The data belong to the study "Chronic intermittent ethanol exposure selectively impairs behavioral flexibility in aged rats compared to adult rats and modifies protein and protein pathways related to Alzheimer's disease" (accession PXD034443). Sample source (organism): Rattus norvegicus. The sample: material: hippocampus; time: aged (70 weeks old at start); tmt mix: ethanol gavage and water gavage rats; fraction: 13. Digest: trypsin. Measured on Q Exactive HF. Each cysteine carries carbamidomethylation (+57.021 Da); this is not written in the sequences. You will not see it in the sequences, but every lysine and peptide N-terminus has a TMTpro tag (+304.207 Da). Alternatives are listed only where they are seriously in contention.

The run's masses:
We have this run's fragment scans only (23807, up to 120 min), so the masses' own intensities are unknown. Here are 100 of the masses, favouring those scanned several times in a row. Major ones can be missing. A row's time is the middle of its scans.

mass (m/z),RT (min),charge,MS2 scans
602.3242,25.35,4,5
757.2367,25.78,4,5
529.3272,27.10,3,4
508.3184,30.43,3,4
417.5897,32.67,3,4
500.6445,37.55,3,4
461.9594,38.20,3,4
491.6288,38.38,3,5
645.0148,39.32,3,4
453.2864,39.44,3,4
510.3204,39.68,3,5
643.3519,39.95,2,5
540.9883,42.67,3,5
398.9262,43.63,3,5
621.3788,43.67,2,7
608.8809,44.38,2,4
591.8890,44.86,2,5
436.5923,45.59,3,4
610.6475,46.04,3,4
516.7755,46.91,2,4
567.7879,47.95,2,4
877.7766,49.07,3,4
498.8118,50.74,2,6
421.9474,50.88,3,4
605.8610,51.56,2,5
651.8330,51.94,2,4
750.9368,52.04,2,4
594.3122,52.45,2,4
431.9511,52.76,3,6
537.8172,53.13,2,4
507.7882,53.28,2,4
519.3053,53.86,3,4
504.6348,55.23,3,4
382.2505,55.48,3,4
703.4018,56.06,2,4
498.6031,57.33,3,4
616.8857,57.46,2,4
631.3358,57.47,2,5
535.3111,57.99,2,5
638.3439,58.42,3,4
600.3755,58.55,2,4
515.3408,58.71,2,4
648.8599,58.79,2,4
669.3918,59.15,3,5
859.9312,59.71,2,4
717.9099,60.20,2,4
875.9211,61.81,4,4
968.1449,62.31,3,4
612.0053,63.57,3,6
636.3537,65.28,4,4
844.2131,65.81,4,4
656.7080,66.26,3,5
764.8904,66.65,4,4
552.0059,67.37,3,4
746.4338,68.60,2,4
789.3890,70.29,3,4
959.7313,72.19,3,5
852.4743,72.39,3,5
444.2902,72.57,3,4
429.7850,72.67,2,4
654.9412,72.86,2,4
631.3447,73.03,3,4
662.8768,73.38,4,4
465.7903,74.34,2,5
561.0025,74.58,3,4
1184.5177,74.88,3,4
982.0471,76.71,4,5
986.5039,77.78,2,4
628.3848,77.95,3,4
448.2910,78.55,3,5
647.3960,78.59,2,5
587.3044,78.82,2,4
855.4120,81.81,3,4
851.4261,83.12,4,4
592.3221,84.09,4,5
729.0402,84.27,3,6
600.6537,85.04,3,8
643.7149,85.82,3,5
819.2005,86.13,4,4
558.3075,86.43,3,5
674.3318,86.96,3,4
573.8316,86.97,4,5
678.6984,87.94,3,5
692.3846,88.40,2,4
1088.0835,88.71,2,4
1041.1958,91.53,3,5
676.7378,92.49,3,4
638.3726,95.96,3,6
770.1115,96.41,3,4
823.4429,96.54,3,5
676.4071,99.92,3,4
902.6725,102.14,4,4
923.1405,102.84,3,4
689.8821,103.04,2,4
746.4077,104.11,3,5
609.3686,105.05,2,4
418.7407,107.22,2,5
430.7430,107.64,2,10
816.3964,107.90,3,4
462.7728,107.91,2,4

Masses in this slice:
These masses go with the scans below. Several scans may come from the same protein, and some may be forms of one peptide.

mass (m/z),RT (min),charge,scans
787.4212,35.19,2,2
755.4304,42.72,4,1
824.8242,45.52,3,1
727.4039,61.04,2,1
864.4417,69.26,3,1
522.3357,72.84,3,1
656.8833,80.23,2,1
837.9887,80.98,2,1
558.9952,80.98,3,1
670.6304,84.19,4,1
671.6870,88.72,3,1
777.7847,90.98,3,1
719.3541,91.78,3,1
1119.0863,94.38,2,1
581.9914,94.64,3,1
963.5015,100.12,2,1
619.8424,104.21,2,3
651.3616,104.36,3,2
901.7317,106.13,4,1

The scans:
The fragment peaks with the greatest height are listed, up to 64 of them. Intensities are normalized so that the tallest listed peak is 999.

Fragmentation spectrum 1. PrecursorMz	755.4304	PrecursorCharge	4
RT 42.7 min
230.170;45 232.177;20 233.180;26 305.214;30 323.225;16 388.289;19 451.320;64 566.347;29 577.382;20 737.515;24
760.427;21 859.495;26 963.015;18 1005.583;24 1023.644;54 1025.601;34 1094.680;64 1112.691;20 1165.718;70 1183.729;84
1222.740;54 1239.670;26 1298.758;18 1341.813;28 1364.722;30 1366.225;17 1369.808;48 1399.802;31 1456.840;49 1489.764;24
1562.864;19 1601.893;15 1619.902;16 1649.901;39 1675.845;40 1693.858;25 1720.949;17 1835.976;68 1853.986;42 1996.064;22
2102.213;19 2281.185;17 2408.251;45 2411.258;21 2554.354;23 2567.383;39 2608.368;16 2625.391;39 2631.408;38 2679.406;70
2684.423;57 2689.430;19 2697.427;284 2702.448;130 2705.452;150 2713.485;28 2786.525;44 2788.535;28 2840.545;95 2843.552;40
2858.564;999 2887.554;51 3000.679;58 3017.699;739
Interpreted peaks:
451.320  y1 +K
566.347  y2 +N[+0.9840]
1112.691  y4 +NK
1183.729  y5 +A
1298.758  y6 +D
1399.802  y7 +T
1562.864  y8 +Y
1649.901  y9 +S
1853.986  y11 +GF
963.015  y12++ +A
1996.064  y13 +A
737.515  b1 +K
1023.644  b4 +TGQ
1094.680  b5 +A
1165.718  b6 +A
1222.740  b7 +G
1369.808  b8 +F
1456.840  b9 +S
1619.902  b10 +Y
1720.949  b11 +T
1835.976  b12 +D
1601.893  b10-H2O
1341.813  a8
305.214  cleaved tag
Interpretation: KTGQAAGFSYTDANKN[+0.9840]K
Match confidence: 95%
Source protein: Cytochrome c, somatic (Cycs, P62898)

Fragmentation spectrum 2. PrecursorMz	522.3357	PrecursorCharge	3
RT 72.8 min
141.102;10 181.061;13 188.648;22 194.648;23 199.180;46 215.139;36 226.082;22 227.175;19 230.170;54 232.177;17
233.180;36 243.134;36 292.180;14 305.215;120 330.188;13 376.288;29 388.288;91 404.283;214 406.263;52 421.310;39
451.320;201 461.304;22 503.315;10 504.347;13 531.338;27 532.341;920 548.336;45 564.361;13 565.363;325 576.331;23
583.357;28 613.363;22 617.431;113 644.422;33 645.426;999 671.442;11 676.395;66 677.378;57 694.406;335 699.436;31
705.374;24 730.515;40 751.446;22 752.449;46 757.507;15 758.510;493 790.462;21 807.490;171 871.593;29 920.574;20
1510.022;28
Interpreted peaks:
451.320  y1 +K
565.363  y2 +N
694.406  y3 +E
807.490  y4 +I
920.574  y5 +L
404.283  b1 +V
532.341  b2 +Q
645.426  b3 +I
758.510  b4 +L
871.593  b5 +I
548.336  y2-NH3
676.395  y3-H2O
677.378  y3-NH3
790.462  y4-NH3
376.288  a1
504.347  a2
617.431  a3
730.515  a4
199.180  int. IL-CO
215.139  int. IE-CO
227.175  int. IL
243.134  int. IE
305.215  cleaved tag
Interpretation: VQILIENK
Match confidence: 80%
Next best: VQILLENK, 15%
The sequence fits with Ile and with Leu.
Source protein: Small G protein signaling modulator 1 (Sgsm1, A0A8I6A6E1)

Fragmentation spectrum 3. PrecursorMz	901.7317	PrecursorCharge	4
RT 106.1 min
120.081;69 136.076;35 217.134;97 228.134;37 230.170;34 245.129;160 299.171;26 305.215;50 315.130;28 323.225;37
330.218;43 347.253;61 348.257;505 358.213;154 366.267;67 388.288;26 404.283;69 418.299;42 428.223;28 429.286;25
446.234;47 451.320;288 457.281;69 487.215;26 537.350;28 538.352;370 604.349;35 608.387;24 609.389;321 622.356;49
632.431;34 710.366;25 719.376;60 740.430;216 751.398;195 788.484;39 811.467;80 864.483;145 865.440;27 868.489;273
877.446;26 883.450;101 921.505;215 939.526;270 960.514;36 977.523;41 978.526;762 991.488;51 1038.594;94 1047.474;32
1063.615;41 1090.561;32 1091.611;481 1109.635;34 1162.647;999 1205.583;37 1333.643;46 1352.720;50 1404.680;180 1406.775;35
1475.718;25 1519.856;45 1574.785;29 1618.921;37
Interpreted peaks:
451.320  y1 +K
538.352  y2 +S
609.389  y3 +A
740.430  y4 +M
811.467  y5 +A
868.489  y6 +G
939.526  y7 +A
1038.594  y8 +V
1109.635  y9 +A
1352.720  y11 +DQ
404.283  b1 +V
622.356  b3 +SM
751.398  b4 +E
864.483  b5 +L
921.505  b6 +G
978.526  b7 +G
1091.611  b8 +L
1162.647  b9 +A
1406.775  b11 +PF
1519.856  b12 +I
1618.921  b13 +V
604.349  b3-H2O
960.514  b7-H2O
1063.615  a8
217.134  int. PF-CO
228.134  int. LGG
245.129  int. PF
299.171  int. QAV
315.130  int. DQA
358.213  int. PFI
457.281  int. PFIV
719.376  int. PFIVFD
120.081  immonium F
305.215  cleaved tag
Interpretation: VSMELGGLAPFIVFDSANVDQAVAGAMASK
Match confidence: 99%
Source protein: Succinate-semialdehyde dehydrogenase, mitochondrial (Aldh5a1, P51650)

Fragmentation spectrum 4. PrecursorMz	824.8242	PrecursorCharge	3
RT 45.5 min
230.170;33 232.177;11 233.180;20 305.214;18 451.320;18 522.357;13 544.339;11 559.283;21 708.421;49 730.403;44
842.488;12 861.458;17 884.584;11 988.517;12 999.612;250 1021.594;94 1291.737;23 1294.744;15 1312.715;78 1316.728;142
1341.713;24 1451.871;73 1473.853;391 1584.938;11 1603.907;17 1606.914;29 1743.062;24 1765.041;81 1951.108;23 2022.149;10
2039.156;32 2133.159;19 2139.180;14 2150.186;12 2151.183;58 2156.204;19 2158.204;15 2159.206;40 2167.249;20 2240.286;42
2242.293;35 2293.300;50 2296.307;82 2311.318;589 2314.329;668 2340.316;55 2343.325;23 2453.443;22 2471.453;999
Interpreted peaks:
451.320  y1 +K
522.357  y2 +A
708.421  y4 +GE
1473.853  y8
884.584  b2 +FK
999.612  b3 +D
1765.041  b7
1951.108  b9 +GE
2022.149  b10 +A
305.214  cleaved tag
Interpretation: FKDPVKDGEAK + a sodium ion in place of a proton (+21.982 Da) (site open)
Match confidence: 90%
Source protein: V-type proton ATPase catalytic subunit A (Atp6v1a, A0A1W2Q641)

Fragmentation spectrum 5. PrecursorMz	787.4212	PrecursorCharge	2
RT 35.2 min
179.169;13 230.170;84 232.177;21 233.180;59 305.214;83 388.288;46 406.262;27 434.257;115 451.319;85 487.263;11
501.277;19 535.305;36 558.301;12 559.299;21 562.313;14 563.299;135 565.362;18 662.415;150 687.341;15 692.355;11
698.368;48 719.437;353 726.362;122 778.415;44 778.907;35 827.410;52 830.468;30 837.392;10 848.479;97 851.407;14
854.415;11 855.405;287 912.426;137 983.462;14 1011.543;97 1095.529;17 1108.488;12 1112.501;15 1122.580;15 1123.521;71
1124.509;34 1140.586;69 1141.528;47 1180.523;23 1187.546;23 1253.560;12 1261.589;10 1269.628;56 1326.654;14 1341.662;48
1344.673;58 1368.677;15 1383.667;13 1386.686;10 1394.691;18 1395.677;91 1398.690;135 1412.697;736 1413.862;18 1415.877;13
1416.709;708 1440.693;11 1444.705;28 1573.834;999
Interpreted peaks:
451.319  y1 +K
565.362  y2 +N
662.415  y3 +P
719.437  y4 +G
848.479  y5 +E
1011.543  y6 +Y
1140.586  y7 +E
434.257  b1 +E
563.299  b2 +E
726.362  b3 +Y
855.405  b4 +E
912.426  b5 +G
1123.521  b7 +PN
830.468  y5-H2O
1122.580  y7-H2O
837.392  b4-H2O
406.262  a1
535.305  a2
698.368  a3
827.410  a4
1095.529  a7
778.415  precursor-H2O++
778.907  precursor-NH3++
1573.834  precursor
305.214  cleaved tag
Interpretation: EEYEGPNK
Match confidence: 99%
Source protein: Splicing factor proline and glutamine rich (Sfpq, A0ABZ3NND6)

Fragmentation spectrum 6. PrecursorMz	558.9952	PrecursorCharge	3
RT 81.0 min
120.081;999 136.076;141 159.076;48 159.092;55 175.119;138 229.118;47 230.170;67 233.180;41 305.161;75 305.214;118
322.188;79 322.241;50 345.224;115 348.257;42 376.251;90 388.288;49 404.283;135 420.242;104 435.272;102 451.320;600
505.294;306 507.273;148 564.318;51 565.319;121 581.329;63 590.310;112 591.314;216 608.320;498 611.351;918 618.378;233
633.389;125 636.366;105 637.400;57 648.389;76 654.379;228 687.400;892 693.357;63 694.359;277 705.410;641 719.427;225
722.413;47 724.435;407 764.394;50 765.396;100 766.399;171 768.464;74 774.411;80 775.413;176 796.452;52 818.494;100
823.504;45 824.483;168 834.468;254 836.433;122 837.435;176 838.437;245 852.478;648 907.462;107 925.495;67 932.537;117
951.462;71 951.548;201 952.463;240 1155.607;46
Interpreted peaks:
451.320  y1 +K
611.351  y2 +C
724.435  y3 +L
823.504  y4 +V
376.251  b1 +A
505.294  b2 +E
618.378  b3 +I
705.410  b4 +S
852.478  b5 +F
951.548  b6 +V
687.400  b4-H2O
834.468  b5-H2O
348.257  a1
824.483  a5
120.081  immonium F
305.214  cleaved tag
Interpretation: AEISFVLCK
Match confidence: 99%
Source protein: Probable RNA-binding protein EIF1AD (Eif1ad, Q5RKI6)
Further peaks fit a co-eluting peptide: DSTLDAAEEIFR, charge 3, m/z 557.62; its peaks: y1 175.119, y2 322.188, y3 435.272, b2 507.273, y4 564.318, b3 608.320, y5 693.357, y6 764.394, b5 836.433

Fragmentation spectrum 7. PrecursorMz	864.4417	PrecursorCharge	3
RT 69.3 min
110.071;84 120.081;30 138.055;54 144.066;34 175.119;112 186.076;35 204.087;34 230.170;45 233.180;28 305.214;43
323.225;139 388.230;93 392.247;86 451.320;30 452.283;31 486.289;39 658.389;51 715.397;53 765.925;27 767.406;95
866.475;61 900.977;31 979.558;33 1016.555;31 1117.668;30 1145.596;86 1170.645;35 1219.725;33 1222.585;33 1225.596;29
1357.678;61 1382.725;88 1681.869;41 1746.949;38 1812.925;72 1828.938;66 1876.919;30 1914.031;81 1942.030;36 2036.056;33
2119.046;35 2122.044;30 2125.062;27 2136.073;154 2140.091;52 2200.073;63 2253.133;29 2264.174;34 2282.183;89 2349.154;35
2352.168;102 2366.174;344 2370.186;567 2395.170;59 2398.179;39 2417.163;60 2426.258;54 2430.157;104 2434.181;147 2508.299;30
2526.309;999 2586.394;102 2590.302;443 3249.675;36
Interpreted peaks:
175.119  y1 +R
388.230  y3 +NV
1876.919  y16
2200.073  y19 +PPE
392.247  b1 +S
715.397  b4 +PPE
1170.645  b8
1382.725  b10 +PD
1681.869  b13 +EIG
1828.938  b14 +F
1942.030  b15 +I
1016.555  y9-CH4SO
1145.596  y10-CH4SO
1357.678  y12-CH4SO
1812.925  y16-CH4SO
2136.073  y19-CH4SO
2140.091  b17-CH4SO
1914.031  a15
120.081  immonium F
305.214  cleaved tag
Interpretation: SPPELGERPDEIGFIM[+15.9949]DNVR
Match confidence: 90%
Source protein: Plexin-A1 (Plxna1, A0A8I6AGW9)

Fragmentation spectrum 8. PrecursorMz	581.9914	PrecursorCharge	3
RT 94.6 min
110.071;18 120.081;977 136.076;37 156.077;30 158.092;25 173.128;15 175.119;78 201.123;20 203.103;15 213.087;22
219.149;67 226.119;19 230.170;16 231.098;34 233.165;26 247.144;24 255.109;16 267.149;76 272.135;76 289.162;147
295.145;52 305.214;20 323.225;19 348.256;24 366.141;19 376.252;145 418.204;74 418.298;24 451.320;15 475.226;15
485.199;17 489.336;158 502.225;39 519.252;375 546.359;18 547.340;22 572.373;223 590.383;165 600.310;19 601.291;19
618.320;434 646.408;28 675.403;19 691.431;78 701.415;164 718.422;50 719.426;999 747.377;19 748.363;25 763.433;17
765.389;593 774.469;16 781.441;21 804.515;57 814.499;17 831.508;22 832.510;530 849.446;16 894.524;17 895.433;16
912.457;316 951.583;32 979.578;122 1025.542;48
Interpreted peaks:
175.119  y1 +R
289.162  y2 +N
418.204  y3 +E
519.252  y4 +T
618.320  y5 +V
765.389  y6 +F
912.457  y7 +F
1025.542  y8 +L
376.252  b1 +A
489.336  b2 +L
590.383  b3 +T
719.426  b4 +E
832.510  b5 +L
979.578  b6 +F
158.092  y1-NH3
272.135  y2-NH3
502.225  y4-NH3
600.310  y5-H2O
601.291  y5-NH3
747.377  y6-H2O
748.363  y6-NH3
895.433  y7-NH3
572.373  b3-H2O
701.415  b4-H2O
814.499  b5-H2O
348.256  a1
691.431  a4
804.515  a5
951.583  a6
173.128  int. VT-CO
201.123  int. VT
203.103  int. TE-CO
213.087  int. TE-H2O
219.149  int. FV-CO
231.098  int. TE
247.144  int. FV
267.149  int. FF-CO
295.145  int. FF
120.081  immonium F
305.214  cleaved tag
Interpretation: ALTELFFVTENR
Match confidence: 99%
Source protein: Zinc finger ZZ-type and EF-hand domain containing 1 (Zzef1, D3ZG78)

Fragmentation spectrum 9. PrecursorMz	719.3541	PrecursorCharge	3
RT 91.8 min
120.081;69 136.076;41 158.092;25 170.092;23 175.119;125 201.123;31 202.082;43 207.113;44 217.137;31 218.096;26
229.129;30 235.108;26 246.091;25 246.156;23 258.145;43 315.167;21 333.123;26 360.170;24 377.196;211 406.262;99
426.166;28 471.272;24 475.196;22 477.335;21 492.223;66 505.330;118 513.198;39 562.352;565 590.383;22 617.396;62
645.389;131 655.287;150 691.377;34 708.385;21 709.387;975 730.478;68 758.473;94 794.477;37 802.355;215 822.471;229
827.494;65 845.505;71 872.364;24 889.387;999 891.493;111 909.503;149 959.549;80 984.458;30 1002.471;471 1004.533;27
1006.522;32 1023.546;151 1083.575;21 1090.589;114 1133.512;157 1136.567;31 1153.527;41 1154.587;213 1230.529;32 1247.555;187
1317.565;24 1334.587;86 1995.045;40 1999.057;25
Interpreted peaks:
175.119  y1 +R
246.156  y2 +A
377.196  y3 +M
492.223  y4 +D
655.287  y5 +Y
802.355  y6 +F
889.387  y7 +S
1002.471  y8 +I
1133.512  y9 +M
1247.555  y10 +N
1334.587  y11 +S
406.262  b1 +T
505.330  b2 +V
562.352  b3 +G
709.387  b4 +M[+15.9949]
822.471  b5 +L
909.503  b6 +S
1023.546  b7 +N
1154.587  b8 +M
158.092  y1-NH3
229.129  y2-NH3
360.170  y3-NH3
475.196  y4-NH3
872.364  y7-NH3
984.458  y8-H2O
1230.529  y10-NH3
1317.565  y11-NH3
645.389  b4-CH4SO
691.377  b4-H2O
758.473  b5-CH4SO
845.505  b6-CH4SO
891.493  b6-H2O
959.549  b7-CH4SO
1006.522  b7-NH3
1090.589  b8-CH4SO
1136.567  b8-H2O
477.335  a2
794.477  a5
201.123  int. LS
202.082  int. SN
207.113  int. SF-CO
218.096  int. NM-CO
235.108  int. SF
246.091  int. NM
315.167  int. LSN
333.123  int. SNM
426.166  int. FYD
513.198  int. SFYD
120.081  immonium F
136.076  immonium Y
Interpretation: TVGM[+15.9949]LSNMISFYDMAR
Match confidence: 99%
Source protein: V-type proton ATPase catalytic subunit A (Atp6v1a, A0A1W2Q641)

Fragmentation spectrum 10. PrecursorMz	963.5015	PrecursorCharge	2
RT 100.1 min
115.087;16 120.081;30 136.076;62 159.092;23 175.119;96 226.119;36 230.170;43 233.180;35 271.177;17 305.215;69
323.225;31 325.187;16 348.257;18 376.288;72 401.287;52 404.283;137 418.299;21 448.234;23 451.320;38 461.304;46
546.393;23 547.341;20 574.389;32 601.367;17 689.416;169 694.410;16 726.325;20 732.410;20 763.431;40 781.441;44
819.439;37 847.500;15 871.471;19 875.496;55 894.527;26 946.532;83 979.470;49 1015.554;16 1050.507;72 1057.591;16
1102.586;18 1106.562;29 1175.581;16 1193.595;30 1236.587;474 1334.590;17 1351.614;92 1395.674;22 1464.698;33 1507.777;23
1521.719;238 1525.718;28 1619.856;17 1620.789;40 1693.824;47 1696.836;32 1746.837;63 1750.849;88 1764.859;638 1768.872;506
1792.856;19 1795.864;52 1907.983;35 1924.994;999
Interpreted peaks:
175.119  y1 +R
401.287  y3 +IL
601.367  y5 +AE
732.410  y6 +M
819.439  y7 +S
979.470  y8 +C
1050.507  y9 +A
1236.587  y10 +W
1351.614  y11 +D
1464.698  y12 +L
1521.719  y13 +G
404.283  b1 +V
461.304  b2 +G
574.389  b3 +L
689.416  b4 +D
875.496  b5 +W
946.532  b6 +A
1106.562  b7 +C
1193.595  b8 +S
1395.674  b10 +MA
271.177  y2-NH3
1334.590  y11-NH3
1175.581  b8-H2O
376.288  a1
546.393  a3
847.500  a5
1924.994  precursor
159.092  immonium W
305.215  cleaved tag
Interpretation: VGLDWACSMAEILR isolated at M+1
Match confidence: 99%
Source protein: Zinc finger ZZ-type and EF-hand domain containing 1 (Zzef1, D3ZG78)

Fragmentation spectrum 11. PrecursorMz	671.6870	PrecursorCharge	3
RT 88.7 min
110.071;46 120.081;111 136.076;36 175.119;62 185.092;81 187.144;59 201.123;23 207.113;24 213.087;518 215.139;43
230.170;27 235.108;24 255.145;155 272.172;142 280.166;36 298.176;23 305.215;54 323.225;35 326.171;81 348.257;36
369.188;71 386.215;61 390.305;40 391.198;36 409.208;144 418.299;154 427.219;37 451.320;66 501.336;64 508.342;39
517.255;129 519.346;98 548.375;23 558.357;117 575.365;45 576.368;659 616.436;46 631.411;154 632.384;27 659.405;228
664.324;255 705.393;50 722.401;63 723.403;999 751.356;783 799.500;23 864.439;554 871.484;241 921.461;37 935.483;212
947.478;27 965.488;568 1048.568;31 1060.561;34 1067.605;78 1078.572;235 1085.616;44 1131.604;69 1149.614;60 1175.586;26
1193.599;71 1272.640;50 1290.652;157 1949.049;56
Interpreted peaks:
175.119  y1 +R
272.172  y2 +P
386.215  y3 +N
517.255  y4 +M
664.324  y5 +F
751.356  y6 +S
864.439  y7 +L
965.488  y8 +T
1078.572  y9 +L
1193.599  y10 +D
1290.652  y11 +P
418.299  b1 +L
519.346  b2 +T
576.368  b3 +G
723.403  b4 +M[+15.9949]
935.483  b6 +PD
1048.568  b7 +L
1149.614  b8 +T
255.145  y2-NH3
369.188  y3-NH3
947.478  y8-H2O
1060.561  y9-H2O
1175.586  y10-H2O
1272.640  y11-H2O
501.336  b2-H2O
558.357  b3-H2O
659.405  b4-CH4SO
705.393  b4-H2O
871.484  b6-CH4SO
1085.616  b8-CH4SO
1131.604  b8-H2O
390.305  a1
548.375  a3
185.092  int. PD-CO
187.144  int. LT-CO
201.123  int. LS
207.113  int. SF-CO
213.087  int. PD
215.139  int. LT
235.108  int. SF
326.171  int. PDL
427.219  int. PDLT
120.081  immonium F
305.215  cleaved tag
Interpretation: LTGM[+15.9949]PDLTLSFMNPR
Match confidence: 99%
Source protein: AP-3 complex subunit mu-2 (Ap3m2, P53678)

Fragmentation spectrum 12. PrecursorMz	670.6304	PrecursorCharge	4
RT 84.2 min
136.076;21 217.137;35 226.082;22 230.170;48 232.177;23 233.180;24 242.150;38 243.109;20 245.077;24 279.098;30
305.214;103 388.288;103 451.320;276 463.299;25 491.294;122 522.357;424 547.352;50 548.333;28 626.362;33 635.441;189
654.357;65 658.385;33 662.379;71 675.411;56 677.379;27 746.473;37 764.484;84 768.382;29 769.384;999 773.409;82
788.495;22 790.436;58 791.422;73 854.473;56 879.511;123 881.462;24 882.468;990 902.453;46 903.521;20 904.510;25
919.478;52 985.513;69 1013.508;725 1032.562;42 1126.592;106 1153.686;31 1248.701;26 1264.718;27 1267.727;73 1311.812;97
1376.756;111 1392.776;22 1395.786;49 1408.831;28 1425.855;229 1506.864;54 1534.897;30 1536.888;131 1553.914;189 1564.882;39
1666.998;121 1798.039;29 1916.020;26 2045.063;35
Interpreted peaks:
451.320  y1 +K
522.357  y2 +A
635.441  y3 +L
764.484  y4 +E
879.511  y5 +D
1311.812  y6 +K
1425.855  y7 +N
1553.914  y8 +Q
1666.998  y9 +I
1798.039  y10 +M
491.294  b1 +W
654.357  b2 +Y
769.384  b3 +D
882.468  b4 +L
1013.508  b5 +M
1126.592  b6 +I
1916.020  b10
2045.063  b11 +E
746.473  y4-H2O
1408.831  y7-NH3
1536.888  y8-NH3
463.299  a1
626.362  a2
854.473  a4
985.513  a5
242.150  int. IQ
243.109  int. QN
245.077  int. DE
279.098  int. YD
547.352  int. NK
548.333  int. KD
662.379  int. NKD
675.411  int. QNK
677.379  int. KDE
788.495  int. IQNK
790.436  int. QNKD
791.422  int. NKDE
136.076  immonium Y
305.214  cleaved tag
Interpretation: WYDLMIQNKDELAK
Match confidence: 99%
Source protein: Succinate-semialdehyde dehydrogenase, mitochondrial (Aldh5a1, P51650)

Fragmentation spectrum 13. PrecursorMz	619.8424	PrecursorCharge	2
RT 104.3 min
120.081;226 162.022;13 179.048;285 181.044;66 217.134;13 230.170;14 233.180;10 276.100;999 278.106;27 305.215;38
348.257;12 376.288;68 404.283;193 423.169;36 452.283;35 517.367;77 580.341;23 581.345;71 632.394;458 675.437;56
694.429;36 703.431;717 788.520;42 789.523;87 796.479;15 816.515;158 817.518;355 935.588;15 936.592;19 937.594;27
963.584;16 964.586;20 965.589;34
Interpreted peaks:
179.048  y1 +C
276.100  y2 +P
423.169  y3 +F
404.283  b1 +V
517.367  b2 +L
632.394  b3 +D
703.431  b4 +A
816.515  b5 +L
963.584  b6 +F
376.288  a1
675.437  a4
788.520  a5
935.588  a6
120.081  immonium F
305.215  cleaved tag
Interpretation: VLDALFPC
Match confidence: 99%
Source protein: V-type proton ATPase catalytic subunit A (Atp6v1a, A0A1W2Q641)

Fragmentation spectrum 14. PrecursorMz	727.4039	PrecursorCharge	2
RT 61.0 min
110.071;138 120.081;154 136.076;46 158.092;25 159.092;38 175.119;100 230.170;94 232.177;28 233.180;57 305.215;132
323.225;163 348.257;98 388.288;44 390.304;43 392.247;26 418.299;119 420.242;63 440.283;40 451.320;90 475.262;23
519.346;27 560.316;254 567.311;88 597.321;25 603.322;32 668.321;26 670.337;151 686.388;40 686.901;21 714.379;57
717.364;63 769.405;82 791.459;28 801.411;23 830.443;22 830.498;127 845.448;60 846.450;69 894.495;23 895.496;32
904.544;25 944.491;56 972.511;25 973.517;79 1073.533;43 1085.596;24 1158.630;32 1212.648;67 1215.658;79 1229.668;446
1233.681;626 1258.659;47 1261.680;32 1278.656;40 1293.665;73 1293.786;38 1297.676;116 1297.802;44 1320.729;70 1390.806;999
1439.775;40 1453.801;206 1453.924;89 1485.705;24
Interpreted peaks:
175.119  y1 +R
560.316  y5
418.299  b1 +L
519.346  b2 +T
894.495  b5 +M[+15.9949]LD
158.092  y1-NH3
972.511  y9-CH4SO
830.498  b5-CH4SO
1261.680  b9-H2O
390.304  a1
1453.801  precursor
305.215  cleaved tag
Interpretation: LTM[+15.9949]LDIASNR
Match confidence: 90%
Source protein: Protein phosphatase 1 regulatory subunit 7 (Ppp1r7, Q5HZV9)

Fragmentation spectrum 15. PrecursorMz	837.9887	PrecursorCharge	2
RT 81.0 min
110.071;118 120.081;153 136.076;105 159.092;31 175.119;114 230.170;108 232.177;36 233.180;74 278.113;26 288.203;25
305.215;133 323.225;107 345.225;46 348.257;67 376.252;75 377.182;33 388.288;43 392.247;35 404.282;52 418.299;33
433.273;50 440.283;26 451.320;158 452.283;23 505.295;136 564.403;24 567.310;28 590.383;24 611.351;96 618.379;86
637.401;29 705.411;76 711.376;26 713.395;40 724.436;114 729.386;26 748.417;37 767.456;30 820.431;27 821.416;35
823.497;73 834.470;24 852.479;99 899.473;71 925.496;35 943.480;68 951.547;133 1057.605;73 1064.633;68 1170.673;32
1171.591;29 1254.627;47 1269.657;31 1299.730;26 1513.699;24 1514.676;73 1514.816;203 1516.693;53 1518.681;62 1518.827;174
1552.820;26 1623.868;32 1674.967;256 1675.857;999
The same neutral mass as scan 6, in a different charge state and at about the same time. Recurring here: scan 6's b3, b4, b5, b6, y1, y2, y3 and y4.
Interpreted peaks:
451.320  y1 +K
611.351  y2 +C
724.436  y3 +L
823.497  y4 +V
1057.605  y6 +SF
1299.730  y8 +EI
376.252  b1 +A
505.295  b2 +E
618.379  b3 +I
705.411  b4 +S
852.479  b5 +F
951.547  b6 +V
1064.633  b7 +L
834.470  b5-H2O
348.257  a1
590.383  a3
1674.967  precursor
120.081  immonium F
305.215  cleaved tag
Interpretation: AEISFVLCK
Match confidence: 99%
Source protein: Probable RNA-binding protein EIF1AD (Eif1ad, Q5RKI6)

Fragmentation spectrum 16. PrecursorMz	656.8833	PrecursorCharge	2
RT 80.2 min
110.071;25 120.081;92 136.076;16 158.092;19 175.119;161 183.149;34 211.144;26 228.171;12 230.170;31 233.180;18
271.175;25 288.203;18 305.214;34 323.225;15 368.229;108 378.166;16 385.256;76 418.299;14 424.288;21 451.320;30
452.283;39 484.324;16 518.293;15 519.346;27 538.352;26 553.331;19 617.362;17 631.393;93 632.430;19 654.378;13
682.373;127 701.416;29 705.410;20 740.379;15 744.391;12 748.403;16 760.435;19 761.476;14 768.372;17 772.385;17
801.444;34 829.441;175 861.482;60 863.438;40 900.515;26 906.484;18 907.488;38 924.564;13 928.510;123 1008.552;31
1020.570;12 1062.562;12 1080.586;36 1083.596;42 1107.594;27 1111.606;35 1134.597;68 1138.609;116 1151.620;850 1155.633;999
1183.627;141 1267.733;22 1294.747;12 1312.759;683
Interpreted peaks:
175.119  y1 +R
288.203  y2 +L
385.256  y3 +P
484.324  y4 +V
631.393  y5 +F
760.435  y6 +E
861.482  y7 +T
452.283  b1 +F
553.331  b2 +T
682.373  b3 +E
829.441  b4 +F
928.510  b5 +V
158.092  y1-NH3
271.175  y2-NH3
368.229  y3-NH3
424.288  a1
654.378  a3
801.444  a4
900.515  a5
1312.759  precursor
378.166  int. TEF
120.081  immonium F
305.214  cleaved tag
Interpretation: FTEFVPLR
Match confidence: 99%
Source protein: V-type proton ATPase catalytic subunit A (Atp6v1a, A0A1W2Q641)

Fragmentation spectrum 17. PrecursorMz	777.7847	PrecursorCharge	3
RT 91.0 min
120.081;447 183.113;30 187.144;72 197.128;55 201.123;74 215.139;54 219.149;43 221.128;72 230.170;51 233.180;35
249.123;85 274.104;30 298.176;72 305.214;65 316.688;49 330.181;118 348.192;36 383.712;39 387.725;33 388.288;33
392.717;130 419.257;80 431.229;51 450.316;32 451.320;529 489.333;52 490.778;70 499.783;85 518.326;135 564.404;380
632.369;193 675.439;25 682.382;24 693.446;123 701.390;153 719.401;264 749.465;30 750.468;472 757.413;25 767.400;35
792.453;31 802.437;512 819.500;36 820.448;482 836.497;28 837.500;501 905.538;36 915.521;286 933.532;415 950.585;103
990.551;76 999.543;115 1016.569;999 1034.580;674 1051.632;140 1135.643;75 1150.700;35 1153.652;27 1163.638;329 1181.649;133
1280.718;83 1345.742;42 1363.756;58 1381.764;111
Interpreted peaks:
451.320  y1 +K
564.404  y2 +L
693.446  y3 +E
750.468  y4 +G
837.500  y5 +S
950.585  y6 +L
1051.632  y7 +T
1150.700  y8 +V
419.257  b1 +N
518.326  b2 +V
632.369  b3 +N
719.401  b4 +S
820.448  b5 +T
933.532  b6 +L
1034.580  b7 +T
1181.649  b8 +F
1280.718  b9 +V
1381.764  b10 +T
675.439  y3-H2O
701.390  b4-H2O
802.437  b5-H2O
915.521  b6-H2O
1016.569  b7-H2O
1163.638  b8-H2O
1363.756  b10-H2O
792.453  a5
905.538  a6
1153.652  a8
183.113  int. VT-H2O
187.144  int. TL-CO
197.128  int. TL-H2O
201.123  int. VT
215.139  int. TL
221.128  int. TF-CO
249.123  int. TF
274.104  int. SGE
330.181  int. TFV-H2O
348.192  int. TFV
120.081  immonium F
305.214  cleaved tag
Interpretation: NVNSTLTFVTLSGELK
Match confidence: 99%
Source protein: Phenazine biosynthesis-like domain-containing protein (Pbld, Q68G31)

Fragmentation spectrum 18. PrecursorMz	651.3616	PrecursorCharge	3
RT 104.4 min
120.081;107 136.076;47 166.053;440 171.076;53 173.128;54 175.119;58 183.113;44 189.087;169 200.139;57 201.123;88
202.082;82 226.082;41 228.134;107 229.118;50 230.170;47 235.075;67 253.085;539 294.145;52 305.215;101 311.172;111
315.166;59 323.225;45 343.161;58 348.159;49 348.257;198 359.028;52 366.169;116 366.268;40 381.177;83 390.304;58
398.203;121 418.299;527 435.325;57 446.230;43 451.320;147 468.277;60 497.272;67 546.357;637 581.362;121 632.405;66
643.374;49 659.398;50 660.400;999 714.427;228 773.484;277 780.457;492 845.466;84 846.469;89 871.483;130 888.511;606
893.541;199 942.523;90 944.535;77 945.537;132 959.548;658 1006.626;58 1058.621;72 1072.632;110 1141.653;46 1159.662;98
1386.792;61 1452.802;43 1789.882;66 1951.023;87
Interpreted peaks:
166.053  y1 +M[+15.9949]
253.085  y2 +S
366.169  y3 +L
418.299  b1 +L
546.357  b2 +Q
660.400  b3 +N
773.484  b4 +L
888.511  b5 +D
959.548  b6 +A
1072.632  b7 +L
1159.662  b8 +S
1386.792  b10 +NL
189.087  y2-CH4SO
235.075  y2-H2O
348.159  y3-H2O
643.374  b3-NH3
871.483  b5-NH3
942.523  b6-NH3
1141.653  b8-H2O
390.304  a1
632.405  a3
173.128  int. LS-CO
183.113  int. LS-H2O
200.139  int. NL-CO
201.123  int. LS
202.082  int. SN
228.134  int. NL
229.118  int. LD
315.166  int. LSN
343.161  int. NLD
305.215  cleaved tag
Interpretation: LQNLDALSNLTVLSM[+15.9949]
Match confidence: 99%
Source protein: Protein phosphatase 1 regulatory subunit 7 (Ppp1r7, Q5HZV9)

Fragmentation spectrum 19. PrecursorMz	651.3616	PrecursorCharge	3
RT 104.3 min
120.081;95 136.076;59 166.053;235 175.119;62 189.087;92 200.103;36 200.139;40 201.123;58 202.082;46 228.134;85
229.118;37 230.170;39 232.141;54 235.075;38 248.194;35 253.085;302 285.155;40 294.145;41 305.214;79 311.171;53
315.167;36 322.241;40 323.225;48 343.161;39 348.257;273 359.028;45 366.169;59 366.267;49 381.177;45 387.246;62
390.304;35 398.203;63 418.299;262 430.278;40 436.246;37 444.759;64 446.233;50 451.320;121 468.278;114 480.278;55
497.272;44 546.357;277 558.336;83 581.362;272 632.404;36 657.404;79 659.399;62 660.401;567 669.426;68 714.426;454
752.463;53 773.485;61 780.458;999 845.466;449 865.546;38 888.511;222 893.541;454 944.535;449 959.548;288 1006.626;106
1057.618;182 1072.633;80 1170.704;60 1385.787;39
Same precursor as scan 18 and at about the same time. Recurring here: scan 18's b3, b4, b5, b6, b7, y1, y2 and y3.
Interpreted peaks:
166.053  y1 +M[+15.9949]
253.085  y2 +S
366.169  y3 +L
418.299  b1 +L
546.357  b2 +Q
660.401  b3 +N
773.485  b4 +L
888.511  b5 +D
959.548  b6 +A
1072.633  b7 +L
189.087  y2-CH4SO
235.075  y2-H2O
390.304  a1
632.404  a3
315.167  int. LSN
343.161  int. NLD
305.214  cleaved tag
Interpretation: LQNLDALSNLTVLSM[+15.9949]
Match confidence: 99%
Source protein: Protein phosphatase 1 regulatory subunit 7 (Ppp1r7, Q5HZV9)

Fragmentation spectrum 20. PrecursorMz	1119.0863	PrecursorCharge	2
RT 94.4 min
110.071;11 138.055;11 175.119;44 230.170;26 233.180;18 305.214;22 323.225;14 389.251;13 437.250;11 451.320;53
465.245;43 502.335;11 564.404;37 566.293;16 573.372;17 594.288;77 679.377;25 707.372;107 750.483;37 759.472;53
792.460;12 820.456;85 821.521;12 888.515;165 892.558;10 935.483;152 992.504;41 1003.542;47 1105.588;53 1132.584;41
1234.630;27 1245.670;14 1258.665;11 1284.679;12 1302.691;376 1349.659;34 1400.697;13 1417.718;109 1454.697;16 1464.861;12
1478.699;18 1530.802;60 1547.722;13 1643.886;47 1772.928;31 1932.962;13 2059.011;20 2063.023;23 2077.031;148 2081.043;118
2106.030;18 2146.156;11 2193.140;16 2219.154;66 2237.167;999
Interpreted peaks:
175.119  y1 +R
389.251  y3 +TL
502.335  y4 +L
573.372  y5 +A
759.472  y7 +SV
888.515  y8 +E
1003.542  y9 +D
1132.584  y10 +E
1245.670  y11 +I
1302.691  y12 +G
1417.718  y13 +N[+0.9840]
1530.802  y14 +I
1643.886  y15 +L
1772.928  y16 +E
465.245  b1 +C
594.288  b2 +E
707.372  b3 +L
820.456  b4 +I
935.483  b5 +N[+0.9840]
992.504  b6 +G
1105.588  b7 +I
1234.630  b8 +E
1349.659  b9 +D
1478.699  b10 +E
1284.679  y12-H2O
1400.697  y13-NH3
1547.722  b11-H2O
437.250  a1
566.293  a2
679.377  a3
792.460  a4
2237.167  precursor
305.214  cleaved tag
Interpretation: CELIN[+0.9840]GIEDESVALTLR
Match confidence: 99%
Source protein: Hyaluronan and proteoglycan link protein 2 (Hapln2, Q9ESM2)

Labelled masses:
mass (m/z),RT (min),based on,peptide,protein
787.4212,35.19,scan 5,EEYEGPNK,Sfpq
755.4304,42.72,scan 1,KTGQAAGFSYTDANKN[+0.9840]K,Cycs
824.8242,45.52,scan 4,"FKDPVKDGEAK plus a sodium ion in place of a proton (+21.982 Da), site not determined",Atp6v1a
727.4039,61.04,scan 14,LTM[+15.9949]LDIASNR,Ppp1r7
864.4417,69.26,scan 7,SPPELGERPDEIGFIM[+15.9949]DNVR,Plxna1
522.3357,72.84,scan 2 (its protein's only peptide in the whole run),VQILIENK (I or L uncertain),Sgsm1 (rests on one peptide)
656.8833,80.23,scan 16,FTEFVPLR,Atp6v1a
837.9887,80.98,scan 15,AEISFVLCK,Eif1ad
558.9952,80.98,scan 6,AEISFVLCK,Eif1ad
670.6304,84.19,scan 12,WYDLMIQNKDELAK,Aldh5a1
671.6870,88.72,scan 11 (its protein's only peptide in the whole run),LTGM[+15.9949]PDLTLSFMNPR,Ap3m2 (rests on one peptide)
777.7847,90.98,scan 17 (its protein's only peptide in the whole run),NVNSTLTFVTLSGELK,Pbld (rests on one peptide)
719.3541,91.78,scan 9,TVGM[+15.9949]LSNMISFYDMAR,Atp6v1a
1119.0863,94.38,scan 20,CELIN[+0.9840]GIEDESVALTLR,Hapln2
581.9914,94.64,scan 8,ALTELFFVTENR,Zzef1
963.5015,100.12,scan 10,VGLDWACSMAEILR isolated at M+1,Zzef1
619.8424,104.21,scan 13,VLDALFPC,Atp6v1a
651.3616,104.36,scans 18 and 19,LQNLDALSNLTVLSM[+15.9949],Ppp1r7
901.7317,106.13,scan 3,VSMELGGLAPFIVFDSANVDQAVAGAMASK,Aldh5a1

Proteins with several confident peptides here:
- Scans 3 and 12: 2 peptides of Succinate-semialdehyde dehydrogenase, mitochondrial (Aldh5a1, P51650). These scans cover residues 115-128 and 291-320 of its 523 residues.
- Scans 4, 9, 13 and 16: 4 peptides of V-type proton ATPase catalytic subunit A (Atp6v1a, A0A1W2Q641). These scans cover residues 279-286, 515-522, 583-598 and 632-642 of its 663 residues.
- Scans 8 and 10: 2 peptides of Zinc finger ZZ-type and EF-hand domain containing 1 (Zzef1, D3ZG78). These scans cover residues 2201-2214 and 2902-2913 of its 2965 residues.
- Scans 14, 18 and 19: 2 peptides of Protein phosphatase 1 regulatory subunit 7 (Ppp1r7, Q5HZV9). These scans cover residues 223-237 and 276-285 of its 360 residues.